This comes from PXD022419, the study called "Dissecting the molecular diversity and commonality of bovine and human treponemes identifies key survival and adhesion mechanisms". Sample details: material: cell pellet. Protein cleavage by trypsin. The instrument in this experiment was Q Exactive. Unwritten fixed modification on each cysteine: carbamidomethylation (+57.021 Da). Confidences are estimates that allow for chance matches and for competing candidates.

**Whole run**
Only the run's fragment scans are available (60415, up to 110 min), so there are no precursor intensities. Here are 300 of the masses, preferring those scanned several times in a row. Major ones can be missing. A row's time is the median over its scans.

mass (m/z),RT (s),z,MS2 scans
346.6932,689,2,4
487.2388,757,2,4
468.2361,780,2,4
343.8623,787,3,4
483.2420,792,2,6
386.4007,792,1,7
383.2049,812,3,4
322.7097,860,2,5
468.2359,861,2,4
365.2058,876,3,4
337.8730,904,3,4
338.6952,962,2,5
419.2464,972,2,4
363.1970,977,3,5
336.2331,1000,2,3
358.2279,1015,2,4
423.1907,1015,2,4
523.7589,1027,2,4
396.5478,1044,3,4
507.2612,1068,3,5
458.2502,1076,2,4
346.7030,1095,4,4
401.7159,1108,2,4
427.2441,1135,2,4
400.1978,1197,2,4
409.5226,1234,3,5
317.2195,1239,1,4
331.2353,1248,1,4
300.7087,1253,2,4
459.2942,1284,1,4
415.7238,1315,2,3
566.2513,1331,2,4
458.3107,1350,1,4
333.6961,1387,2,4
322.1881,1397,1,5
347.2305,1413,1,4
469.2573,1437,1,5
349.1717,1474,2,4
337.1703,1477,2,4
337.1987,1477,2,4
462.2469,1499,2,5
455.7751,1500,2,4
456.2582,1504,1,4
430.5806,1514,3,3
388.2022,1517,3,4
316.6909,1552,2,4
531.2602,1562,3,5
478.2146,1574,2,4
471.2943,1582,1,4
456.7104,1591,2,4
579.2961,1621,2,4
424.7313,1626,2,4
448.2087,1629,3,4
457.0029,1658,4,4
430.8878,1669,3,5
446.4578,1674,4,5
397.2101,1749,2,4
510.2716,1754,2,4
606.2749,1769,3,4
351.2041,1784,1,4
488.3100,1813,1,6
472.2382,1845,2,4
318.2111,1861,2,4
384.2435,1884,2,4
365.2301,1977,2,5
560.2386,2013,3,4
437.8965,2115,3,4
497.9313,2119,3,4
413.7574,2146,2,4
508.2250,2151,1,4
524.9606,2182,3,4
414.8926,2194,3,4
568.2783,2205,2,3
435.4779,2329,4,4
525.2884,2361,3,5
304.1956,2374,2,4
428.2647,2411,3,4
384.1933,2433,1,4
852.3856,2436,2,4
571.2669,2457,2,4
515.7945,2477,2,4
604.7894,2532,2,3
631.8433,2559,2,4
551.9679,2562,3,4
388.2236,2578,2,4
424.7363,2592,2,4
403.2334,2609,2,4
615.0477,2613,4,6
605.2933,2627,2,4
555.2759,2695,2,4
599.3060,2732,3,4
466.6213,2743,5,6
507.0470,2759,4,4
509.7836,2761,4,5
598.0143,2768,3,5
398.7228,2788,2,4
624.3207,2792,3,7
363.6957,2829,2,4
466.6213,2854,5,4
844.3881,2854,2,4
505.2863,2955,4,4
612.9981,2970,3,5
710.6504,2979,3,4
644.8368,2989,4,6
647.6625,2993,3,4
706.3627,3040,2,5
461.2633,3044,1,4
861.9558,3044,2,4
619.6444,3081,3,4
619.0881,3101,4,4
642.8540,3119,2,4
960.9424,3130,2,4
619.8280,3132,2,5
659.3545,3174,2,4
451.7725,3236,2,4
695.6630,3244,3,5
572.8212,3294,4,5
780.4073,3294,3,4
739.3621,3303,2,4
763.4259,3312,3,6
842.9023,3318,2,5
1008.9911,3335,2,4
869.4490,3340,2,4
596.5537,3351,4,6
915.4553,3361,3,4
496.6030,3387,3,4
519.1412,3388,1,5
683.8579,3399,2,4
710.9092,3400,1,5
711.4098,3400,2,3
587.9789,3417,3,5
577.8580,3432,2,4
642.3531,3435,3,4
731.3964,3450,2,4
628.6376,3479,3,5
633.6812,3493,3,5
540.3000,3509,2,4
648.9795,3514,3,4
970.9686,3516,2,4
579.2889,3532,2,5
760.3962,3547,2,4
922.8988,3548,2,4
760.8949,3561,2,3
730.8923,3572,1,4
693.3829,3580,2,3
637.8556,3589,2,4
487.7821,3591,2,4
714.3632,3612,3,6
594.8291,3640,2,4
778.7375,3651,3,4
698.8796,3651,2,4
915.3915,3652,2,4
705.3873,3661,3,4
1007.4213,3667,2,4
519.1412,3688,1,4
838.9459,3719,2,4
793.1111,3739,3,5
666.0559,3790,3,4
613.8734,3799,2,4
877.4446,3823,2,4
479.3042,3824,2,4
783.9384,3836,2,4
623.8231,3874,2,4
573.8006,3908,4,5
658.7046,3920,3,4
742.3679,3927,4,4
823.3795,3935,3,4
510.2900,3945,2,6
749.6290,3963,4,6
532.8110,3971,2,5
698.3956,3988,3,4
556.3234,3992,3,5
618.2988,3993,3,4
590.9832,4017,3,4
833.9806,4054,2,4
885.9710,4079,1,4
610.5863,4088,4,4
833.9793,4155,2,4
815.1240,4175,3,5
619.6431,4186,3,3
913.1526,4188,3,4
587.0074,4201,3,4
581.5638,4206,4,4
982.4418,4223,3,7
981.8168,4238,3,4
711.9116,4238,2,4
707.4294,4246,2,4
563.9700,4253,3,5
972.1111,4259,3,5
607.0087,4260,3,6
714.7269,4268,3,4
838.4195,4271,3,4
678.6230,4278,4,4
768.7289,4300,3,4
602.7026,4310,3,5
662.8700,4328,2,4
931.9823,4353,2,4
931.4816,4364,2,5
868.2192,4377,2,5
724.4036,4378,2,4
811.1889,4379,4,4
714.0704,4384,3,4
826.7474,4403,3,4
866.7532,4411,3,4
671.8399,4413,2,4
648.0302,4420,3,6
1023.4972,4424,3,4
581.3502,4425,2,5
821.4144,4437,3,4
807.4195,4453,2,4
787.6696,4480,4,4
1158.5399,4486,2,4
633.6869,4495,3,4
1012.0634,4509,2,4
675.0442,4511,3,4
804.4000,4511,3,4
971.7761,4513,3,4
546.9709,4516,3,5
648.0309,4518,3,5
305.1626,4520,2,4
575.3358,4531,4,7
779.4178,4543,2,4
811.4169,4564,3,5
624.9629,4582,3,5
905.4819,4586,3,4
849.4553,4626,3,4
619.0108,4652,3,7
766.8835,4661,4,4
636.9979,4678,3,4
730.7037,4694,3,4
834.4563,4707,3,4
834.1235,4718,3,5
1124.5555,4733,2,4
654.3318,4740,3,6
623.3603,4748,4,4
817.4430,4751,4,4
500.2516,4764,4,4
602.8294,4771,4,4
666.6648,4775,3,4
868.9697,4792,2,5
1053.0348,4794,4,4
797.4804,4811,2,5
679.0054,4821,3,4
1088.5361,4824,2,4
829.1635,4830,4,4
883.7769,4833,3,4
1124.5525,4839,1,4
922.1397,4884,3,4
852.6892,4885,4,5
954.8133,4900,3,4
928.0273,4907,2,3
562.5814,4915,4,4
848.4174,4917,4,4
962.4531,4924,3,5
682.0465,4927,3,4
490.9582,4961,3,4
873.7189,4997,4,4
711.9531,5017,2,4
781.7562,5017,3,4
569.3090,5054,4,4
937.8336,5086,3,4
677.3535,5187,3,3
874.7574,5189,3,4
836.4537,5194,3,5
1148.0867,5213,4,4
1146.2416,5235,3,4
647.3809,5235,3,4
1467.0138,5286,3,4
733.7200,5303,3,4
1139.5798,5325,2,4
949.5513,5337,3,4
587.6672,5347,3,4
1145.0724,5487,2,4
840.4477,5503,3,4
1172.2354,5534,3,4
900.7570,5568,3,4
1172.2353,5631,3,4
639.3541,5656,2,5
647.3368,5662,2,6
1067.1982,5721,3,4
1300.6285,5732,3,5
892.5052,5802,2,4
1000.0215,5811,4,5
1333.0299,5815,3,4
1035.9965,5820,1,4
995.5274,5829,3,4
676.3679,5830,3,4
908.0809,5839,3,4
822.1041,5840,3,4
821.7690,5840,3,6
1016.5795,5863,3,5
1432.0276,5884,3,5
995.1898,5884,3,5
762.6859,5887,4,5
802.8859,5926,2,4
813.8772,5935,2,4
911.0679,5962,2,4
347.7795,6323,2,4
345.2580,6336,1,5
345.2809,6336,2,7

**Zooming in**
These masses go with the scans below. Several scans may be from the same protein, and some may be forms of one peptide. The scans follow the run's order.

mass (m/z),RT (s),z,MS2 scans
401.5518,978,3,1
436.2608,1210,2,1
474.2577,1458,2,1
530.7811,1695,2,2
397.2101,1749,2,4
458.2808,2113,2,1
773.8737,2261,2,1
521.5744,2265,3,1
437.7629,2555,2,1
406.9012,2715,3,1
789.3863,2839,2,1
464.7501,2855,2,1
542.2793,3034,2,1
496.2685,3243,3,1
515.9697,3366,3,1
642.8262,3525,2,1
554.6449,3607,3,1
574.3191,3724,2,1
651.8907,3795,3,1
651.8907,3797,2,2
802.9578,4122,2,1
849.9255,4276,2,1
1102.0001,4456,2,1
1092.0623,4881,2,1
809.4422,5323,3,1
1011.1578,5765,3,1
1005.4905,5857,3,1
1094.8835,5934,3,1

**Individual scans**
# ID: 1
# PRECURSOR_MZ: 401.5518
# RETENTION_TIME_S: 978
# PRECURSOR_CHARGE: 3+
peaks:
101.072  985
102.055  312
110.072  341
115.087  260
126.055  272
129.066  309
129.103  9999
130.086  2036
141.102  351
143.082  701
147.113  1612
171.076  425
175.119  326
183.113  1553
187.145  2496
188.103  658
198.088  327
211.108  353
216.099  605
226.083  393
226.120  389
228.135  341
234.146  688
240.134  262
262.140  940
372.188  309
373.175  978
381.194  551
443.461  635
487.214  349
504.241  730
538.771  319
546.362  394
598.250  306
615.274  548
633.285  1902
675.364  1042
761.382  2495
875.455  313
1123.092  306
Rank 1: LNTLKENQDK
Match confidence: 99%
Not ruled out: none
What each peak is: 101.07 is immonium Q | 102.06 is immonium E | 129.10 is y(1)-H2O | 130.09 is y(1)-NH3 | 147.11 is y(1) | 211.11 is b(2)-NH3 | 228.14 is b(2) | 262.14 is y(2) | 372.19 is y(3)-H2O | 373.18 is y(3)-NH3 | 381.19 is y(6)(2+) | 487.21 is y(4)-NH3 | 504.24 is y(4) | 615.27 is y(5)-H2O | 633.29 is y(5) | 761.38 is y(6)

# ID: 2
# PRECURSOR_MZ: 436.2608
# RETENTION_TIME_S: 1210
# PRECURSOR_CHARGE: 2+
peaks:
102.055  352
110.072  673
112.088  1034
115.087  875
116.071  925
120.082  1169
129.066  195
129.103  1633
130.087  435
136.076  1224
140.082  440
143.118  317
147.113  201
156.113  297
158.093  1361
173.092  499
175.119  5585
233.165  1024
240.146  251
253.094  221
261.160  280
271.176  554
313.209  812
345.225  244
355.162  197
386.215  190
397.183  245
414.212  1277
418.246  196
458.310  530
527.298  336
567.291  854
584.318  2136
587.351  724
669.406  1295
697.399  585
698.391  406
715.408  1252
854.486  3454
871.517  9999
Rank 1: RQEIGIR
Match confidence: 99%
Not ruled out: none
What each peak is: 102.06 is immonium E | 112.09 is immonium R-NH3 | 158.09 is y(1)-NH3 | 175.12 is y(1) | 271.18 is y(2)-NH3 | 345.23 is y(3) | 386.22 is a(3) | 397.18 is b(3)-NH3 | 414.21 is b(3) | 458.31 is y(4) | 527.30 is b(4) | 567.29 is b(5)-NH3 | 584.32 is b(5) | 587.35 is y(5) | 669.41 is a(6) | 697.40 is b(6) | 698.39 is y(6)-NH3 | 715.41 is y(6) | 871.52 is p

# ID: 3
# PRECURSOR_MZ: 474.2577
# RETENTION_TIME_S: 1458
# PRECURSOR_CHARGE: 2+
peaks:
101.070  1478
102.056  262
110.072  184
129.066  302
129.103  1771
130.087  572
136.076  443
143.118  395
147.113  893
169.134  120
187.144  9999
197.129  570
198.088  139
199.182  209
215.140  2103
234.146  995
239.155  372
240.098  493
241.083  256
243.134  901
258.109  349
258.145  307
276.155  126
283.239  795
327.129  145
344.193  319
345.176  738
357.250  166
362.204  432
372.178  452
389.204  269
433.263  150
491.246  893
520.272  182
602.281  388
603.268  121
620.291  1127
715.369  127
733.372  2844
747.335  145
Rank 1: TILEEQSK
Match confidence: 99%
Not ruled out: none
What each peak is: 101.07 is immonium Q | 102.06 is immonium E | 129.10 is y(1)-H2O | 130.09 is y(1)-NH3 | 147.11 is y(1) | 187.14 is a(2) | 197.13 is b(2)-H2O | 215.14 is b(2) | 234.15 is y(2) | 240.10 is EQ-H2O internal | 243.13 is LE internal | 258.11 is EQ internal | 344.19 is y(3)-H2O | 345.18 is y(3)-NH3 | 362.20 is y(3) | 372.18 is LEE internal | 491.25 is y(4) | 602.28 is y(5)-H2O | 603.27 is y(5)-NH3 | 620.29 is y(5) | 715.37 is y(6)-H2O | 733.37 is y(6)

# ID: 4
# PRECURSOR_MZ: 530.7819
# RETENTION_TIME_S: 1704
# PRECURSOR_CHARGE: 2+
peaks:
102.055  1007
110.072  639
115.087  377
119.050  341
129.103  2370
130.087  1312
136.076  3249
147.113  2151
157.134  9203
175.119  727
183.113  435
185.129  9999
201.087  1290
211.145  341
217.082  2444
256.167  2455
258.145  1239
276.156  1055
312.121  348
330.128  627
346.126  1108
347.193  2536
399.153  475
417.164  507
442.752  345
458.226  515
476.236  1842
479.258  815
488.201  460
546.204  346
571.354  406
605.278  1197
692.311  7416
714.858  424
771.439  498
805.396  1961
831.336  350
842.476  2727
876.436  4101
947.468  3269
Rank 1: IAALSEEAEK
Match confidence: 99%
Not ruled out: none
What each peak is: 102.06 is immonium E | 129.10 is y(1)-H2O | 130.09 is y(1)-NH3 | 147.11 is y(1) | 157.13 is a(2) | 185.13 is b(2) | 201.09 is EA internal | 217.08 is SE internal | 256.17 is b(3) | 258.15 is y(2)-H2O | 276.16 is y(2) | 312.12 is EEA-H2O internal | 330.13 is EEA internal | 346.13 is SEE internal | 347.19 is y(3) | 417.16 is SEEA internal | 458.23 is y(4)-H2O | 476.24 is y(4) | 605.28 is y(5) | 692.31 is y(6) | 805.40 is y(7) | 876.44 is y(8) | 947.47 is y(9)

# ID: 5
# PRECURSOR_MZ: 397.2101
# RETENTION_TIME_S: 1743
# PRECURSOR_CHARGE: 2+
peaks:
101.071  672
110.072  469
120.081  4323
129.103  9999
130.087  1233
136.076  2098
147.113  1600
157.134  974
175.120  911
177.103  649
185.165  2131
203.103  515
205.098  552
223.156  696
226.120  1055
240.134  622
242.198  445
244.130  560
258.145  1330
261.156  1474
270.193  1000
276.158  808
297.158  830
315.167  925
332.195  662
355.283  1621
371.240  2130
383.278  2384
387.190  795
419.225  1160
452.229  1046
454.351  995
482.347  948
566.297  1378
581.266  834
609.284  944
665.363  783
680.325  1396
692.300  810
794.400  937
Rank 1: IAGFEEK
Match confidence: 85%
Not ruled out: none
What each peak is: 120.08 is immonium F | 129.10 is y(1)-H2O | 130.09 is y(1)-NH3 | 147.11 is y(1) | 157.13 is a(2) | 258.15 is y(2)-H2O | 276.16 is y(2) | 387.19 is y(3)-H2O | 609.28 is y(5) | 680.33 is y(6)

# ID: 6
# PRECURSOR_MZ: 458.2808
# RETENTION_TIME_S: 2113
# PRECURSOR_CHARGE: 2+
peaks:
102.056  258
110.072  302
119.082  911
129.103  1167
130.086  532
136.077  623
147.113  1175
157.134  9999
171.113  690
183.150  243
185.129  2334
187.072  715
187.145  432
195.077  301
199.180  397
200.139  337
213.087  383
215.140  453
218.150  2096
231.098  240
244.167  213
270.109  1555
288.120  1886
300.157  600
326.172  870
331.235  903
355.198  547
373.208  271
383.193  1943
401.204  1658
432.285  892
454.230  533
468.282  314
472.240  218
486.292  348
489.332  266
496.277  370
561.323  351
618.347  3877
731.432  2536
Rank 1: AIIGETIAK
Match confidence: 99%
Not ruled out: none
What each peak is: 102.06 is immonium E | 129.10 is y(1)-H2O | 130.09 is y(1)-NH3 | 147.11 is y(1) | 157.13 is a(2) | 171.11 is IG internal | 185.13 is b(2) | 187.07 is GE internal | 187.15 is TI-CO internal | 200.14 is y(2)-H2O | 213.09 is ET-H2O internal | 215.14 is TI internal | 218.15 is y(2) | 231.10 is ET internal | 270.11 is GET-H2O internal | 288.12 is GET internal | 300.16 is IGE internal | 331.24 is y(3) | 401.20 is IGET internal | 432.29 is y(4) | 561.32 is y(5) | 618.35 is y(6) | 731.43 is y(7)

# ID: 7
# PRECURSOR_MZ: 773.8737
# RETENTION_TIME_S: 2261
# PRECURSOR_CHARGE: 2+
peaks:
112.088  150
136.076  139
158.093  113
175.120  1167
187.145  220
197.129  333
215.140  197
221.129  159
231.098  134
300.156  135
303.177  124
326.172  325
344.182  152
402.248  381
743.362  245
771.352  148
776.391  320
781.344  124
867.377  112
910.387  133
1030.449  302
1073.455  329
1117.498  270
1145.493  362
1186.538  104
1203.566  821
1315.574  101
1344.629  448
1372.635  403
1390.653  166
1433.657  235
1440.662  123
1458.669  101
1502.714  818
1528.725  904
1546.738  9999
Rank 1: unknown

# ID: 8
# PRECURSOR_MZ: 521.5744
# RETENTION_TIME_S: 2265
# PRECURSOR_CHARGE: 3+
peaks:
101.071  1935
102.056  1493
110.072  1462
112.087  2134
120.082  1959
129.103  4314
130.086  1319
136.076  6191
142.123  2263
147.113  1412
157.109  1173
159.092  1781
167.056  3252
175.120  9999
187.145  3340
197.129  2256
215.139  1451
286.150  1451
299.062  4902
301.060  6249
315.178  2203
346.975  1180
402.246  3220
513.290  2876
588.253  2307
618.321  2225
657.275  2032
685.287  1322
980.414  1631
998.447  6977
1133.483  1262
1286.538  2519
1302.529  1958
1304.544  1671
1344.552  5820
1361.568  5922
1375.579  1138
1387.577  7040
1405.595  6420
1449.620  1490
Rank 1: unassigned

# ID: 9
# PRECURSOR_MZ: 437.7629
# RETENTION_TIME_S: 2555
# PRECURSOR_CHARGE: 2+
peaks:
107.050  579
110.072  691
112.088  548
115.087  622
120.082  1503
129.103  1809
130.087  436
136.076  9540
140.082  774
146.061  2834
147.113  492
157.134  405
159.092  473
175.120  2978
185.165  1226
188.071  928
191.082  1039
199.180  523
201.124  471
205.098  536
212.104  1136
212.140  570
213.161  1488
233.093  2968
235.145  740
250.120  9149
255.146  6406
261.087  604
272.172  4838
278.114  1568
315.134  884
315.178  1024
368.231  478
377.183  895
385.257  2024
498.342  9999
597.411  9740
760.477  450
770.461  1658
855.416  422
Rank 1: NYVLIPR
Match confidence: 99%
Not ruled out: none
What each peak is: 112.09 is immonium R-NH3 | 136.08 is immonium Y | 175.12 is y(1) | 185.17 is VL-CO internal | 213.16 is VL internal | 250.12 is a(2) | 255.15 is y(2)-NH3 | 261.09 is b(2)-NH3 | 272.17 is y(2) | 278.11 is b(2) | 368.23 is y(3)-NH3 | 377.18 is b(3) | 385.26 is y(3) | 498.34 is y(4) | 597.41 is y(5) | 760.48 is y(6)

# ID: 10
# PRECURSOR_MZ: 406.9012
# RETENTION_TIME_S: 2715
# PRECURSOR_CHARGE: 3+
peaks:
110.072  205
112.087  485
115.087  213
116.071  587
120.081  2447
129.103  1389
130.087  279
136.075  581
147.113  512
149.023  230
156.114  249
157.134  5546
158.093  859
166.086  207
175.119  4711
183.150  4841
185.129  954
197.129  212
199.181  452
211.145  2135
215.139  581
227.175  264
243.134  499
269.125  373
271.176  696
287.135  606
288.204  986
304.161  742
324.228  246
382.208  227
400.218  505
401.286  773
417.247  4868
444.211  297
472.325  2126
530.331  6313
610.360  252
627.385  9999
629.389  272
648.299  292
Rank 1: KGEEFGVAILR
Match confidence: 99%
Not ruled out: none
What each peak is: 112.09 is immonium R-NH3 | 120.08 is immonium F | 158.09 is y(1)-NH3 | 175.12 is y(1) | 271.18 is y(2)-NH3 | 287.14 is b(5)-H2O(2+) | 288.20 is y(2) | 401.29 is y(3) | 444.21 is b(4) | 472.33 is y(4) | 648.30 is b(6)

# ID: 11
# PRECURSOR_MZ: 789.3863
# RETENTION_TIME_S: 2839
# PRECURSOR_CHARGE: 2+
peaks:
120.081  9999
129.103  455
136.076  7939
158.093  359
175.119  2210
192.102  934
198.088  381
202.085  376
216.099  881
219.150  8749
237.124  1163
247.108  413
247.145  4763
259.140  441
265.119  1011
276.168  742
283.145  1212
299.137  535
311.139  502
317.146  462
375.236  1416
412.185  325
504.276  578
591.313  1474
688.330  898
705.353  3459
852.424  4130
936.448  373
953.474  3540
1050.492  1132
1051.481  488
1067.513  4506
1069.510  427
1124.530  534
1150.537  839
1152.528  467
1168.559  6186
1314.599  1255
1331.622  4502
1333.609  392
Rank 1: VFYTNTFNSEVTR
Match confidence: 99%
Not ruled out: none
What each peak is: 120.08 is immonium F | 136.08 is immonium Y | 158.09 is y(1)-NH3 | 175.12 is y(1) | 198.09 is TN-H2O internal | 202.09 is NS internal | 216.10 is TN internal | 219.15 is a(2) | 237.12 is YT-CO internal | 247.11 is YT-H2O internal | 247.15 is b(2) | 259.14 is y(2)-NH3 | 265.12 is YT internal | 276.17 is y(2) | 283.15 is FY-CO internal | 299.14 is TNT-H2O internal | 311.14 is FY internal | 317.15 is TNT internal | 375.24 is y(3) | 412.19 is FYT internal | 504.28 is y(4) | 591.31 is y(5) | 688.33 is y(6)-NH3 | 705.35 is y(6) | 852.42 is y(7) | 936.45 is y(8)-NH3 | 953.47 is y(8) | 1050.49 is y(9)-NH3 | 1067.51 is y(9) | 1150.54 is y(10)-H2O | 1168.56 is y(10) | 1314.60 is y(11)-NH3 | 1331.62 is y(11)

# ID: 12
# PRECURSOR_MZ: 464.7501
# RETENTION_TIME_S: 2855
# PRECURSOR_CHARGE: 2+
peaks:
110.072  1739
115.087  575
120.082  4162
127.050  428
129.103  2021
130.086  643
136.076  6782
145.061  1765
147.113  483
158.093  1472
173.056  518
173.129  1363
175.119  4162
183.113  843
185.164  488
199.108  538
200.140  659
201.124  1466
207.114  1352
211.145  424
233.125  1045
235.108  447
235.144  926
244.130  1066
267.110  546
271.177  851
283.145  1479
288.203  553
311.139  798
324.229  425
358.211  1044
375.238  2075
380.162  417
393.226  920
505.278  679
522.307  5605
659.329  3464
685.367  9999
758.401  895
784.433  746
Rank 1: SGVYFSLR
Match confidence: 99%
Not ruled out: none
What each peak is: 120.08 is immonium F | 127.05 is b(2)-H2O | 136.08 is immonium Y | 145.06 is b(2) | 158.09 is y(1)-NH3 | 173.13 is SL-CO internal | 175.12 is y(1) | 183.11 is SL-H2O internal | 201.12 is SL internal | 207.11 is FS-CO internal | 235.11 is FS internal | 244.13 is b(3) | 271.18 is y(2)-NH3 | 283.15 is YF-CO internal | 288.20 is y(2) | 311.14 is YF internal | 358.21 is y(3)-NH3 | 375.24 is y(3) | 505.28 is y(4)-NH3 | 522.31 is y(4) | 685.37 is y(5) | 784.43 is y(6)

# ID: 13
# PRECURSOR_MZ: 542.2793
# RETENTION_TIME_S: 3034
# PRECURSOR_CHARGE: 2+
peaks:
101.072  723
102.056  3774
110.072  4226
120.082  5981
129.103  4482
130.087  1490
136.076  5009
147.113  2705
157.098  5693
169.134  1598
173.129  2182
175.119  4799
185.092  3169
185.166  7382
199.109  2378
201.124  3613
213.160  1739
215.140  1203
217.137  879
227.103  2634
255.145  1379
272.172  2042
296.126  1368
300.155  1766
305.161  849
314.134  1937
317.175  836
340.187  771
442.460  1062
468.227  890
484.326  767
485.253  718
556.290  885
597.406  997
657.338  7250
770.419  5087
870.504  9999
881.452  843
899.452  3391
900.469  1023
Rank 1: SPELTAYFR
Match confidence: 99%
Not ruled out: none
What each peak is: 102.06 is immonium E | 120.08 is immonium F | 136.08 is immonium Y | 157.10 is a(2) | 175.12 is y(1) | 185.09 is b(2) | 199.11 is PE-CO internal | 215.14 is LT internal | 227.10 is PE internal | 296.13 is b(3)-H2O | 305.16 is y(2)-NH3 | 314.13 is b(3) | 340.19 is PEL internal | 468.23 is y(3)-NH3 | 485.25 is y(3) | 556.29 is y(4) | 657.34 is y(5) | 770.42 is y(6) | 881.45 is y(7)-H2O | 899.45 is y(7)

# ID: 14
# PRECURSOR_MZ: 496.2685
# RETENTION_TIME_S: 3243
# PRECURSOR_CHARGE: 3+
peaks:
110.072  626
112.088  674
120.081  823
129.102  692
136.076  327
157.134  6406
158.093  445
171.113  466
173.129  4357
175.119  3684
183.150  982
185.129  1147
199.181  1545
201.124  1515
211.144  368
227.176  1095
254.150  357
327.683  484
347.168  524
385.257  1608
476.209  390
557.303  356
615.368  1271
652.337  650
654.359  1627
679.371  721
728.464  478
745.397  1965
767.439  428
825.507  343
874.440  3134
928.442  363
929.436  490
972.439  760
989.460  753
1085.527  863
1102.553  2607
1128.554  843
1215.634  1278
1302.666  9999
Rank 1: AISILDEIREGDR
Match confidence: 99%
Not ruled out: none
What each peak is: 112.09 is immonium R-NH3 | 157.13 is a(2) | 158.09 is y(1)-NH3 | 173.13 is IS-CO internal | 175.12 is y(1) | 185.13 is b(2) | 199.18 is IL-CO internal | 201.12 is IS internal | 227.18 is IL internal | 254.15 is b(3)-H2O | 347.17 is y(3) | 476.21 is y(4) | 745.40 is y(6) | 874.44 is y(7) | 972.44 is y(8)-NH3 | 989.46 is y(8) | 1085.53 is y(9)-NH3 | 1102.55 is y(9) | 1215.63 is y(10) | 1302.67 is y(11)

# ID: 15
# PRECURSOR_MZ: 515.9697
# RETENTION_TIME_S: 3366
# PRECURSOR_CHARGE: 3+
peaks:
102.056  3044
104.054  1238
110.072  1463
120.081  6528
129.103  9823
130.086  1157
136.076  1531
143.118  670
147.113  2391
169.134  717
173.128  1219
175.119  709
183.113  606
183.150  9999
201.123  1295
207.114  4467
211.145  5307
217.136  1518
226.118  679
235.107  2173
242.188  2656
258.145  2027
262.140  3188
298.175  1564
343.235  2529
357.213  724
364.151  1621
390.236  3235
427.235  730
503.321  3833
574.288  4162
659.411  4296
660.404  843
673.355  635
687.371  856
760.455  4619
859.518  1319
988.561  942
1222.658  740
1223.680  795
Rank 1: IPISFEVTGVLKDK
Match confidence: 99%
Not ruled out: none
What each peak is: 102.06 is immonium E | 120.08 is immonium F | 129.10 is y(1)-H2O | 130.09 is y(1)-NH3 | 147.11 is y(1) | 173.13 is IS-CO internal | 183.11 is IS-H2O internal | 183.15 is a(2) | 201.12 is IS internal | 207.11 is SF-CO internal | 211.15 is b(2) | 235.11 is SF internal | 242.19 is LK internal | 258.15 is VTG internal | 262.14 is y(2) | 298.18 is PIS internal | 357.21 is LKD internal | 364.15 is SFE internal | 390.24 is y(3) | 503.32 is y(4) | 574.29 is PISFE internal | 659.41 is y(6) | 673.36 is PISFEV internal | 687.37 is b(6) | 760.46 is y(7) | 859.52 is y(8) | 988.56 is y(9) | 1222.66 is y(11)

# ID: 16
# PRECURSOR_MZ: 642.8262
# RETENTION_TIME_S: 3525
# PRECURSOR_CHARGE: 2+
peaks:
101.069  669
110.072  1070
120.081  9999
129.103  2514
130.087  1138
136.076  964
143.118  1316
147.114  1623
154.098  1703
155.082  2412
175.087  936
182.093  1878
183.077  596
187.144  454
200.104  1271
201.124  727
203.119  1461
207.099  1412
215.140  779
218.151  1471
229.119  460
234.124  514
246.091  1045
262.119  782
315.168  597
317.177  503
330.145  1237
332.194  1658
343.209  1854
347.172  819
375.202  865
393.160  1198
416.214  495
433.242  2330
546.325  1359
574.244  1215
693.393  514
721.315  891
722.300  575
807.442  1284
Rank 1: QAFMNFLTNAK
Match confidence: 99%
Not ruled out: none
What each peak is: 101.07 is a(1) | 120.08 is immonium F | 129.10 is y(1)-H2O | 130.09 is y(1)-NH3 | 147.11 is y(1) | 182.09 is b(2)-H2O | 183.08 is b(2)-NH3 | 187.14 is LT-CO internal | 200.10 is b(2) | 201.12 is y(2)-NH3 | 215.14 is LT internal | 218.15 is y(2) | 234.12 is NF-CO internal | 246.09 is MN internal | 262.12 is NF internal | 315.17 is y(3)-NH3 | 330.15 is b(3)-NH3 | 332.19 is y(3) | 347.17 is b(3) | 375.20 is NFL internal | 393.16 is FMN internal | 416.21 is y(4)-NH3 | 433.24 is y(4) | 546.33 is y(5) | 574.24 is b(5)-H2O | 693.39 is y(6) | 721.32 is b(6)-H2O | 722.30 is b(6)-NH3 | 807.44 is y(7)

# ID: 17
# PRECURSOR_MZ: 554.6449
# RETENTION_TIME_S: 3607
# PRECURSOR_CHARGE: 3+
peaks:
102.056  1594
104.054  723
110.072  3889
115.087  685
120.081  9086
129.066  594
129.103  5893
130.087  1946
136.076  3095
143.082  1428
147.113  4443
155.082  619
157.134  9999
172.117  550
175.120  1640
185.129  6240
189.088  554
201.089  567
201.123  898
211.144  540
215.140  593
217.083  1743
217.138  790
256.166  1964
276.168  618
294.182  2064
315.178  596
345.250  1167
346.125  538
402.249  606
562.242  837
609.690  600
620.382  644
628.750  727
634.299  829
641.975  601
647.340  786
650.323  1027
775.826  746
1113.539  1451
Compared with scan 4, the neutral mass is about 601.36 Da heavier. The peaks in common include that scan's b(2), b(3) and y(1).
Rank 1: IAALSEEAEKAAALFK
Match confidence: 90%
Not ruled out: none
What each peak is: 102.06 is immonium E | 115.09 is AA-CO internal | 120.08 is immonium F | 129.10 is y(1)-H2O | 130.09 is y(1)-NH3 | 143.08 is AA internal | 147.11 is y(1) | 157.13 is a(2) | 185.13 is b(2) | 189.09 is SE-CO internal | 201.09 is EA internal | 201.12 is LS internal | 217.08 is SE internal | 256.17 is b(3) | 294.18 is y(2) | 346.13 is SEE internal | 620.38 is y(6) | 647.34 is y(12)(2+)

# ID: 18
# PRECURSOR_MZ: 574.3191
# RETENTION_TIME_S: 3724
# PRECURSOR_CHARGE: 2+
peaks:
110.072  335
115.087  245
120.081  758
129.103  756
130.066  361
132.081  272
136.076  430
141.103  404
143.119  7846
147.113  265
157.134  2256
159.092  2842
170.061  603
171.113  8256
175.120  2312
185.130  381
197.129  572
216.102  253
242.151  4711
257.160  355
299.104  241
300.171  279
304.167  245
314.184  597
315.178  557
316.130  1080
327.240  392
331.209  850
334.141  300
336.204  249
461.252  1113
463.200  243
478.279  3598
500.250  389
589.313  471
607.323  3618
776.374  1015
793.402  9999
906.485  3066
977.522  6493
Rank 1: AVAIWEFGVR
Match confidence: 99%
Not ruled out: none
What each peak is: 120.08 is immonium F | 143.12 is a(2) | 157.13 is AI-CO internal | 159.09 is immonium W | 171.11 is b(2) | 175.12 is y(1) | 185.13 is AI internal | 242.15 is b(3) | 257.16 is y(2)-NH3 | 300.17 is IW internal | 304.17 is y(5)(2+) | 314.18 is y(3)-NH3 | 316.13 is WE internal | 331.21 is y(3) | 334.14 is EFG internal | 461.25 is y(4)-NH3 | 463.20 is WEF internal | 478.28 is y(4) | 500.25 is AIWE internal | 589.31 is y(5)-H2O | 607.32 is y(5) | 776.37 is y(6)-NH3 | 793.40 is y(6) | 906.49 is y(7) | 977.52 is y(8)

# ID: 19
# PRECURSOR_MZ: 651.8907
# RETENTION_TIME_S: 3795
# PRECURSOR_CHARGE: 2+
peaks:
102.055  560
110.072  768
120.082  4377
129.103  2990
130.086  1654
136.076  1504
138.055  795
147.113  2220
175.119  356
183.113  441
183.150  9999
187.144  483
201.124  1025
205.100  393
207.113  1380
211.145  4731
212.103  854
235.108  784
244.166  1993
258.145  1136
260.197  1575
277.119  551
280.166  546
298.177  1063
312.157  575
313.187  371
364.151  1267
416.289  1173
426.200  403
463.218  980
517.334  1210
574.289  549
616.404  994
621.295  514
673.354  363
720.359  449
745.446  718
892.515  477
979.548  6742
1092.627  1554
Compared with scan 15, the neutral mass is about 243.12 Da lighter. The peaks in common include scan 15's b(2) and y(1). Moved by the same mass: that scan's y(4) to 260.20 (y(2) here), y(6) to 416.29 (y(4) here), y(7) to 517.33 (y(5) here), y(8) to 616.40 (y(6) here), y(9) to 745.45 (y(7) here).
Rank 1: IPISFEVTGVLK
Match confidence: 99%
Not ruled out: none
What each peak is: 102.06 is immonium E | 120.08 is immonium F | 129.10 is y(1)-H2O | 130.09 is y(1)-NH3 | 147.11 is y(1) | 183.11 is IS-H2O internal | 183.15 is a(2) | 201.12 is IS internal | 207.11 is SF-CO internal | 211.15 is b(2) | 235.11 is SF internal | 258.15 is VTG internal | 260.20 is y(2) | 277.12 is FE internal | 280.17 is PIS-H2O internal | 298.18 is PIS internal | 364.15 is SFE internal | 416.29 is y(4) | 463.22 is SFEV internal | 517.33 is y(5) | 574.29 is PISFE internal | 616.40 is y(6) | 673.35 is PISFEV internal | 745.45 is y(7) | 892.52 is y(8) | 979.55 is y(9) | 1092.63 is y(10)

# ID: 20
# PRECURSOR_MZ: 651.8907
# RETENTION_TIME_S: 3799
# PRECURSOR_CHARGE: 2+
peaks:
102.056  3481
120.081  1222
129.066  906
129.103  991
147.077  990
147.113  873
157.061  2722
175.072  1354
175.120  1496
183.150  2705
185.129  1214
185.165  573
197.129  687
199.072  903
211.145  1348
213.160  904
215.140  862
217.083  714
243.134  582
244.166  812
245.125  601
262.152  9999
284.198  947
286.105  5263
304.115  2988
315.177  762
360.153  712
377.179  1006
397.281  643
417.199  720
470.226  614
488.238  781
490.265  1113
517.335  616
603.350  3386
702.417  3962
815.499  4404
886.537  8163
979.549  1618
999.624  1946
The same precursor as scan 19 and at about the same time. Recurring here: scan 19's b(2), y(1), y(5) and y(9).
Rank 1: IPISFEVTGVLK
Match confidence: 90%
Not ruled out: none
What each peak is: 102.06 is immonium E | 120.08 is immonium F | 129.10 is y(1)-H2O | 147.11 is y(1) | 183.15 is a(2) | 211.15 is b(2) | 517.34 is y(5) | 979.55 is y(9)
Likely interfering peptide: SSEIALVLLDSR/2 at m/z 651.87, with 175.07 is b(2) | 175.12 is y(1) | 262.15 is y(2) | 304.12 is b(3) | 377.18 is y(3) | 417.20 is b(4) | 488.24 is b(5) | 490.27 is y(4) | 603.35 is y(5) | 702.42 is y(6) | 815.50 is y(7) | 886.54 is y(8) | 999.62 is y(9)

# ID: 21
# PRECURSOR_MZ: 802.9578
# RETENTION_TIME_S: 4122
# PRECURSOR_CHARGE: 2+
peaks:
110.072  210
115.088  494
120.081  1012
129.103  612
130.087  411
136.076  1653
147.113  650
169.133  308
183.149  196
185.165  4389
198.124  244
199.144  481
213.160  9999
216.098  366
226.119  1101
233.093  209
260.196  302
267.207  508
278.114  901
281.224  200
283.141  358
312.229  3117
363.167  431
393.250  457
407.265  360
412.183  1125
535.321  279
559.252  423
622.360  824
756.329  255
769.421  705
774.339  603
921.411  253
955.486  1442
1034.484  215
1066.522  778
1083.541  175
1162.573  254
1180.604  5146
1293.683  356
Rank 1: IVVLPQGEFSQFLK
Match confidence: 99%
Not ruled out: none
What each peak is: 120.08 is immonium F | 129.10 is y(1)-H2O | 130.09 is y(1)-NH3 | 147.11 is y(1) | 185.17 is a(2) | 198.12 is PQ-CO internal | 199.14 is VV internal | 213.16 is b(2) | 216.10 is SQ internal | 226.12 is PQ internal | 260.20 is y(2) | 283.14 is PQG internal | 312.23 is b(3) | 363.17 is FSQ internal | 407.27 is y(3) | 412.18 is PQGE internal | 535.32 is y(4) | 559.25 is PQGEF internal | 622.36 is y(5) | 769.42 is y(6) | 955.49 is y(8) | 1066.52 is y(9)-NH3 | 1083.54 is y(9) | 1162.57 is y(10)-H2O | 1180.60 is y(10) | 1293.68 is y(11)

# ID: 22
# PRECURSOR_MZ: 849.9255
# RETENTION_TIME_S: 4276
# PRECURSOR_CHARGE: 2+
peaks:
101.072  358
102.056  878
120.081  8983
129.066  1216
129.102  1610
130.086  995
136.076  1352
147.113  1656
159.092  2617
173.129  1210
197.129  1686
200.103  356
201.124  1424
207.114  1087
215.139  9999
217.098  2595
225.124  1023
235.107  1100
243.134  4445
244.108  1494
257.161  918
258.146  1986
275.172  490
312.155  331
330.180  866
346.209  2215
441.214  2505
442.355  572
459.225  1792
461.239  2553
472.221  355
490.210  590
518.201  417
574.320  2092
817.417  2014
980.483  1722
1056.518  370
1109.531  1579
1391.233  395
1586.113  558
Rank 1: EIFSIEYGWLDAQK
Match confidence: 99%
Not ruled out: none
What each peak is: 101.07 is immonium Q | 102.06 is a(1) | 120.08 is immonium F | 129.10 is y(1)-H2O | 130.09 is y(1)-NH3 | 136.08 is immonium Y | 147.11 is y(1) | 159.09 is immonium W | 173.13 is SI-CO internal | 200.10 is AQ internal | 201.12 is SI internal | 207.11 is FS-CO internal | 215.14 is a(2) | 217.10 is FS-H2O internal | 225.12 is b(2)-H2O | 235.11 is FS internal | 243.13 is b(2) | 244.11 is GW internal | 257.16 is y(2)-H2O | 258.15 is y(2)-NH3 | 275.17 is y(2) | 346.21 is y(3) | 459.23 is b(4)-H2O | 461.24 is y(4) | 472.22 is GWLD internal | 574.32 is y(5) | 817.42 is y(7) | 980.48 is y(8) | 1109.53 is y(9)

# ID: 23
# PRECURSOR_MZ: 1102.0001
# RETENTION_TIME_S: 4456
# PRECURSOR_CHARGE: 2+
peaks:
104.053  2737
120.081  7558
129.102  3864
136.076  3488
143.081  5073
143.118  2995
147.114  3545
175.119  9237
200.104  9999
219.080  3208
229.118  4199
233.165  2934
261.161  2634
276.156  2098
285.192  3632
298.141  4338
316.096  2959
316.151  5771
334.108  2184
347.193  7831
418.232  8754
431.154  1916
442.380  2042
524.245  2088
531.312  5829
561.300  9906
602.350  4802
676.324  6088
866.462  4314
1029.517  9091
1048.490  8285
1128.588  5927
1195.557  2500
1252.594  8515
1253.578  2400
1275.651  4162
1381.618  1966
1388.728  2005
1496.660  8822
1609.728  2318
Rank 1: LDSMFIDEGFGSLDDASLDR
Match confidence: 99%
Not ruled out: none
What each peak is: 104.05 is immonium M | 120.08 is immonium F | 175.12 is y(1) | 219.08 is SM internal | 229.12 is b(2) | 233.17 is FI-CO internal | 261.16 is FI internal | 298.14 is b(3)-H2O | 316.10 is DSM-H2O internal | 316.15 is b(3) | 334.11 is DSM internal | 561.30 is y(5) | 676.32 is y(6) | 1048.49 is y(10) | 1195.56 is y(11) | 1252.59 is y(12) | 1381.62 is y(13) | 1496.66 is y(14) | 1609.73 is y(15)
Likely interfering peptide: AAGLNNSDALFVYTYALAAEK/2 at m/z 1101.56, with 143.08 is b(2) | 147.11 is y(1) | 200.10 is b(3) | 276.16 is y(2) | 347.19 is y(3) | 418.23 is y(4) | 531.31 is y(5) | 602.35 is y(6) | 866.46 is y(8) | 1128.59 is y(10)

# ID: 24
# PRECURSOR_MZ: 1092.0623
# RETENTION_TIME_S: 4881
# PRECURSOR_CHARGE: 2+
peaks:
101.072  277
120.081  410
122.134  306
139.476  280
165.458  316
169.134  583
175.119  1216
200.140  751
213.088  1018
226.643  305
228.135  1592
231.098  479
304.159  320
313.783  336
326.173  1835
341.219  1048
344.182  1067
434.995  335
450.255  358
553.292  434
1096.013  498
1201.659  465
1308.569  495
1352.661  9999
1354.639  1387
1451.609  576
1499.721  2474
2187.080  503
Rank 1: ETLINLFPVETYTNLMER
Match confidence: 90%
Not ruled out: none
What each peak is: 120.08 is immonium F | 175.12 is y(1) | 200.14 is IN-CO internal | 213.09 is b(2)-H2O | 228.14 is IN internal | 231.10 is b(2) | 304.16 is y(2) | 326.17 is b(3)-H2O | 341.22 is LIN internal | 344.18 is b(3) | 1352.66 is y(11) | 1499.72 is y(12)

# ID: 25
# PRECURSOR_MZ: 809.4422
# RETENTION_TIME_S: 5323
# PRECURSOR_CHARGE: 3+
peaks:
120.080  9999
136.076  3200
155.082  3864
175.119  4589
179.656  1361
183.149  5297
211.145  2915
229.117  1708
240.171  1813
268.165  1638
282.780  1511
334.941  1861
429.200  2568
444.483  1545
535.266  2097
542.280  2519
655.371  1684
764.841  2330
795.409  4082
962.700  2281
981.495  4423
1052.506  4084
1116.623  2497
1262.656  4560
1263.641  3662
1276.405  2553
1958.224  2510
Rank 1: EADILIIEPGIPLAGEFISCLR
Match confidence: 90%
Not ruled out: none
What each peak is: 120.08 is immonium F | 155.08 is PG internal | 175.12 is y(1) | 183.15 is IP-CO internal | 211.15 is IP internal | 229.12 is DI internal | 268.17 is PGI internal | 429.20 is b(4) | 535.27 is y(4) | 542.28 is b(5) | 655.37 is b(6) | 795.41 is y(6) | 981.50 is y(8) | 1052.51 is y(9) | 1262.66 is y(11)

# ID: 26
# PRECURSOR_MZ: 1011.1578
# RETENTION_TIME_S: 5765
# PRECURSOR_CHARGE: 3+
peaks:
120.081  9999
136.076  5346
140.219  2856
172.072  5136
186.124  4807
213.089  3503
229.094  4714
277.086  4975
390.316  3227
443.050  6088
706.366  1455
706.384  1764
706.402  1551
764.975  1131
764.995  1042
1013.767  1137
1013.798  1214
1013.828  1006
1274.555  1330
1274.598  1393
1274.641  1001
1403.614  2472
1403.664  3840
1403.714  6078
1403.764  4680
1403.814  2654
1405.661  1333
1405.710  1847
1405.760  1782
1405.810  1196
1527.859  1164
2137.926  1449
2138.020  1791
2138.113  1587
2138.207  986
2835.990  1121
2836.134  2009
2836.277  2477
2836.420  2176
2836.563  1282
Rank 1: NGGIM[Oxidation]EIEAYFADTVPDIEKDLEAFAR via the M+1 peak
Match confidence: 60%
Not ruled out: none
What each peak is: 120.08 is immonium F | 136.08 is immonium Y | 172.07 is b(2) | 229.09 is b(3) | 706.38 is y(6) | 1403.71 is y(12)

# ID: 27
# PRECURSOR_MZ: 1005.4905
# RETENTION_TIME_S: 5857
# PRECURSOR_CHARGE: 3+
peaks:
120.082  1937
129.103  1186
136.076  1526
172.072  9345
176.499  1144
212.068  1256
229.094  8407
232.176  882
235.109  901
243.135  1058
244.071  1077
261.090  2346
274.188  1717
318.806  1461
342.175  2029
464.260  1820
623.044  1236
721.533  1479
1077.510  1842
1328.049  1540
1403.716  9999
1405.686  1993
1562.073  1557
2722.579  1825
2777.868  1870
Rank 1: NGGIMEIEAYFADTVPDIEKDLEAFAR
Match confidence: 60%
Not ruled out: none
What each peak is: 120.08 is immonium F | 136.08 is immonium Y | 172.07 is b(2) | 212.07 is b(3)-NH3 | 229.09 is b(3) | 235.11 is AY internal | 243.14 is EI internal | 261.09 is ME internal | 342.18 is b(4) | 464.26 is y(4) | 1077.51 is y(19)-NH3(2+) | 1403.72 is y(12)

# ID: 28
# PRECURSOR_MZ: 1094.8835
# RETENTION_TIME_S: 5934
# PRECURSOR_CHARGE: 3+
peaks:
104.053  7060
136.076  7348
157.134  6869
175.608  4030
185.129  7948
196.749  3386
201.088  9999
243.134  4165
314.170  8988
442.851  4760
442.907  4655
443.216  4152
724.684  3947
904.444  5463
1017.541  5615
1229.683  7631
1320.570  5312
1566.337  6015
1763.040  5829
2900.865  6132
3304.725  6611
Rank 1: IAEEYSLLEAMMDSLSNGVIVLDSFHTAVK
Match confidence: 60%
Not ruled out: none
What each peak is: 104.05 is immonium M | 136.08 is immonium Y | 157.13 is a(2) | 185.13 is b(2) | 201.09 is AE internal | 243.13 is LE internal | 314.17 is b(3) | 443.22 is b(4) | 904.44 is y(8) | 1017.54 is y(9) | 1229.68 is y(11)

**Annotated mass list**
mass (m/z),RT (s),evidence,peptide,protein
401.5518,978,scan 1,LNTLKENQDK,sbcC
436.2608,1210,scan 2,RQEIGIR,"Efflux ABC transporter, permease protein (A0A0B7GX42)"
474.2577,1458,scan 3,TILEEQSK,"Efflux ABC transporter, permease protein (A0A0B7GX42)"
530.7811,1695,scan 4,IAALSEEAEK,sbcC
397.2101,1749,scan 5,IAGFEEK,Uncharacterized protein (A0A0B7GZW9)
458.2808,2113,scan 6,AIIGETIAK,"Efflux ABC transporter, permease protein (A0A0B7GX42)"
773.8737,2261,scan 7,not assigned,-
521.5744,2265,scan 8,not assigned,-
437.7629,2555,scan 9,NYVLIPR,"Efflux ABC transporter, permease protein (A0A0B7GX42)"
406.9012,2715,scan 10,KGEEFGVAILR,Transcriptional regulator MntR (A0AAE6IVH0)
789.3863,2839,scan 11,VFYTNTFNSEVTR,"Efflux ABC transporter, permease protein (A0A0B7GX42)"
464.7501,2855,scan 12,SGVYFSLR,histidine kinase (A0AAE6IT73)
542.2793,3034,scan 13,SPELTAYFR,Transcriptional regulator MntR (A0AAE6IVH0)
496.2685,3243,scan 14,AISILDEIREGDR,sbcC
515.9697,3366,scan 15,IPISFEVTGVLKDK,"Efflux ABC transporter, permease protein (A0A0B7GX42)"
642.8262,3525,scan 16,QAFMNFLTNAK,histidine kinase (A0AAE6IT73)
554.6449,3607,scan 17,IAALSEEAEKAAALFK,sbcC
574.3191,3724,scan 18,AVAIWEFGVR,"Efflux ABC transporter, permease protein (A0A0B7GX42)"
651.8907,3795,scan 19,IPISFEVTGVLK,"Efflux ABC transporter, permease protein (A0A0B7GX42)"
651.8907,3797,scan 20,IPISFEVTGVLK,"Efflux ABC transporter, permease protein (A0A0B7GX42)"
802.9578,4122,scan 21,IVVLPQGEFSQFLK,sbcC
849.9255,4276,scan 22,EIFSIEYGWLDAQK,"Efflux ABC transporter, permease protein (A0A0B7GX42)"
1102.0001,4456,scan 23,LDSMFIDEGFGSLDDASLDR,sbcC
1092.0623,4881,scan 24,ETLINLFPVETYTNLMER,sbcC
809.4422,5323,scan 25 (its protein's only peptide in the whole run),EADILIIEPGIPLAGEFISCLR,Small ribosomal subunit Rsm22 (A0AAE6ITI7) (rests on one peptide)
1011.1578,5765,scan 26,NGGIM[Oxidation]EIEAYFADTVPDIEKDLEAFAR via the M+1 peak (uncertain),"Efflux ABC transporter, permease protein (A0A0B7GX42), if the peptide is right"
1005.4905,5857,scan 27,NGGIMEIEAYFADTVPDIEKDLEAFAR (uncertain),"Efflux ABC transporter, permease protein (A0A0B7GX42), if the peptide is right"
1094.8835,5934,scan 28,IAEEYSLLEAMMDSLSNGVIVLDSFHTAVK (uncertain),"histidine kinase (A0AAE6IT73), if the peptide is right"

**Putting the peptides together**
- Scans 1, 4, 14, 17, 21, 23 and 24: 7 peptides of Nuclease SbcCD subunit C (sbcC, A0AAE6M7S3, Treponema phagedenis). These scans cover residues 149-162, 170-187, 597-612, 828-837 and 964-996 of its 1029 residues.
- Scans 2, 3, 6, 9, 11, 15, 18, 19, 20 and 22: 9 peptides of Efflux ABC transporter, permease protein (FUT82_12185, A0A0B7GX42, Treponema phagedenis). These scans cover residues 93-105, 114-127, 148-156, 181-194, 203-219, 262-269 and 305-311 of its 405 residues. Scans 26 and 27 may belong here too.
- Scans 10 and 13: 2 peptides of Transcriptional regulator MntR (FUT82_13620, A0AAE6IVH0, Treponema phagedenis). These scans cover residues 70-80 and 167-175 of its 224 residues.
- Scans 12 and 16: 2 peptides of histidine kinase (FUT82_06900, A0AAE6IT73, Treponema phagedenis). These scans cover residues 257-264 and 281-291 of its 413 residues. Scan 28 may belong here too.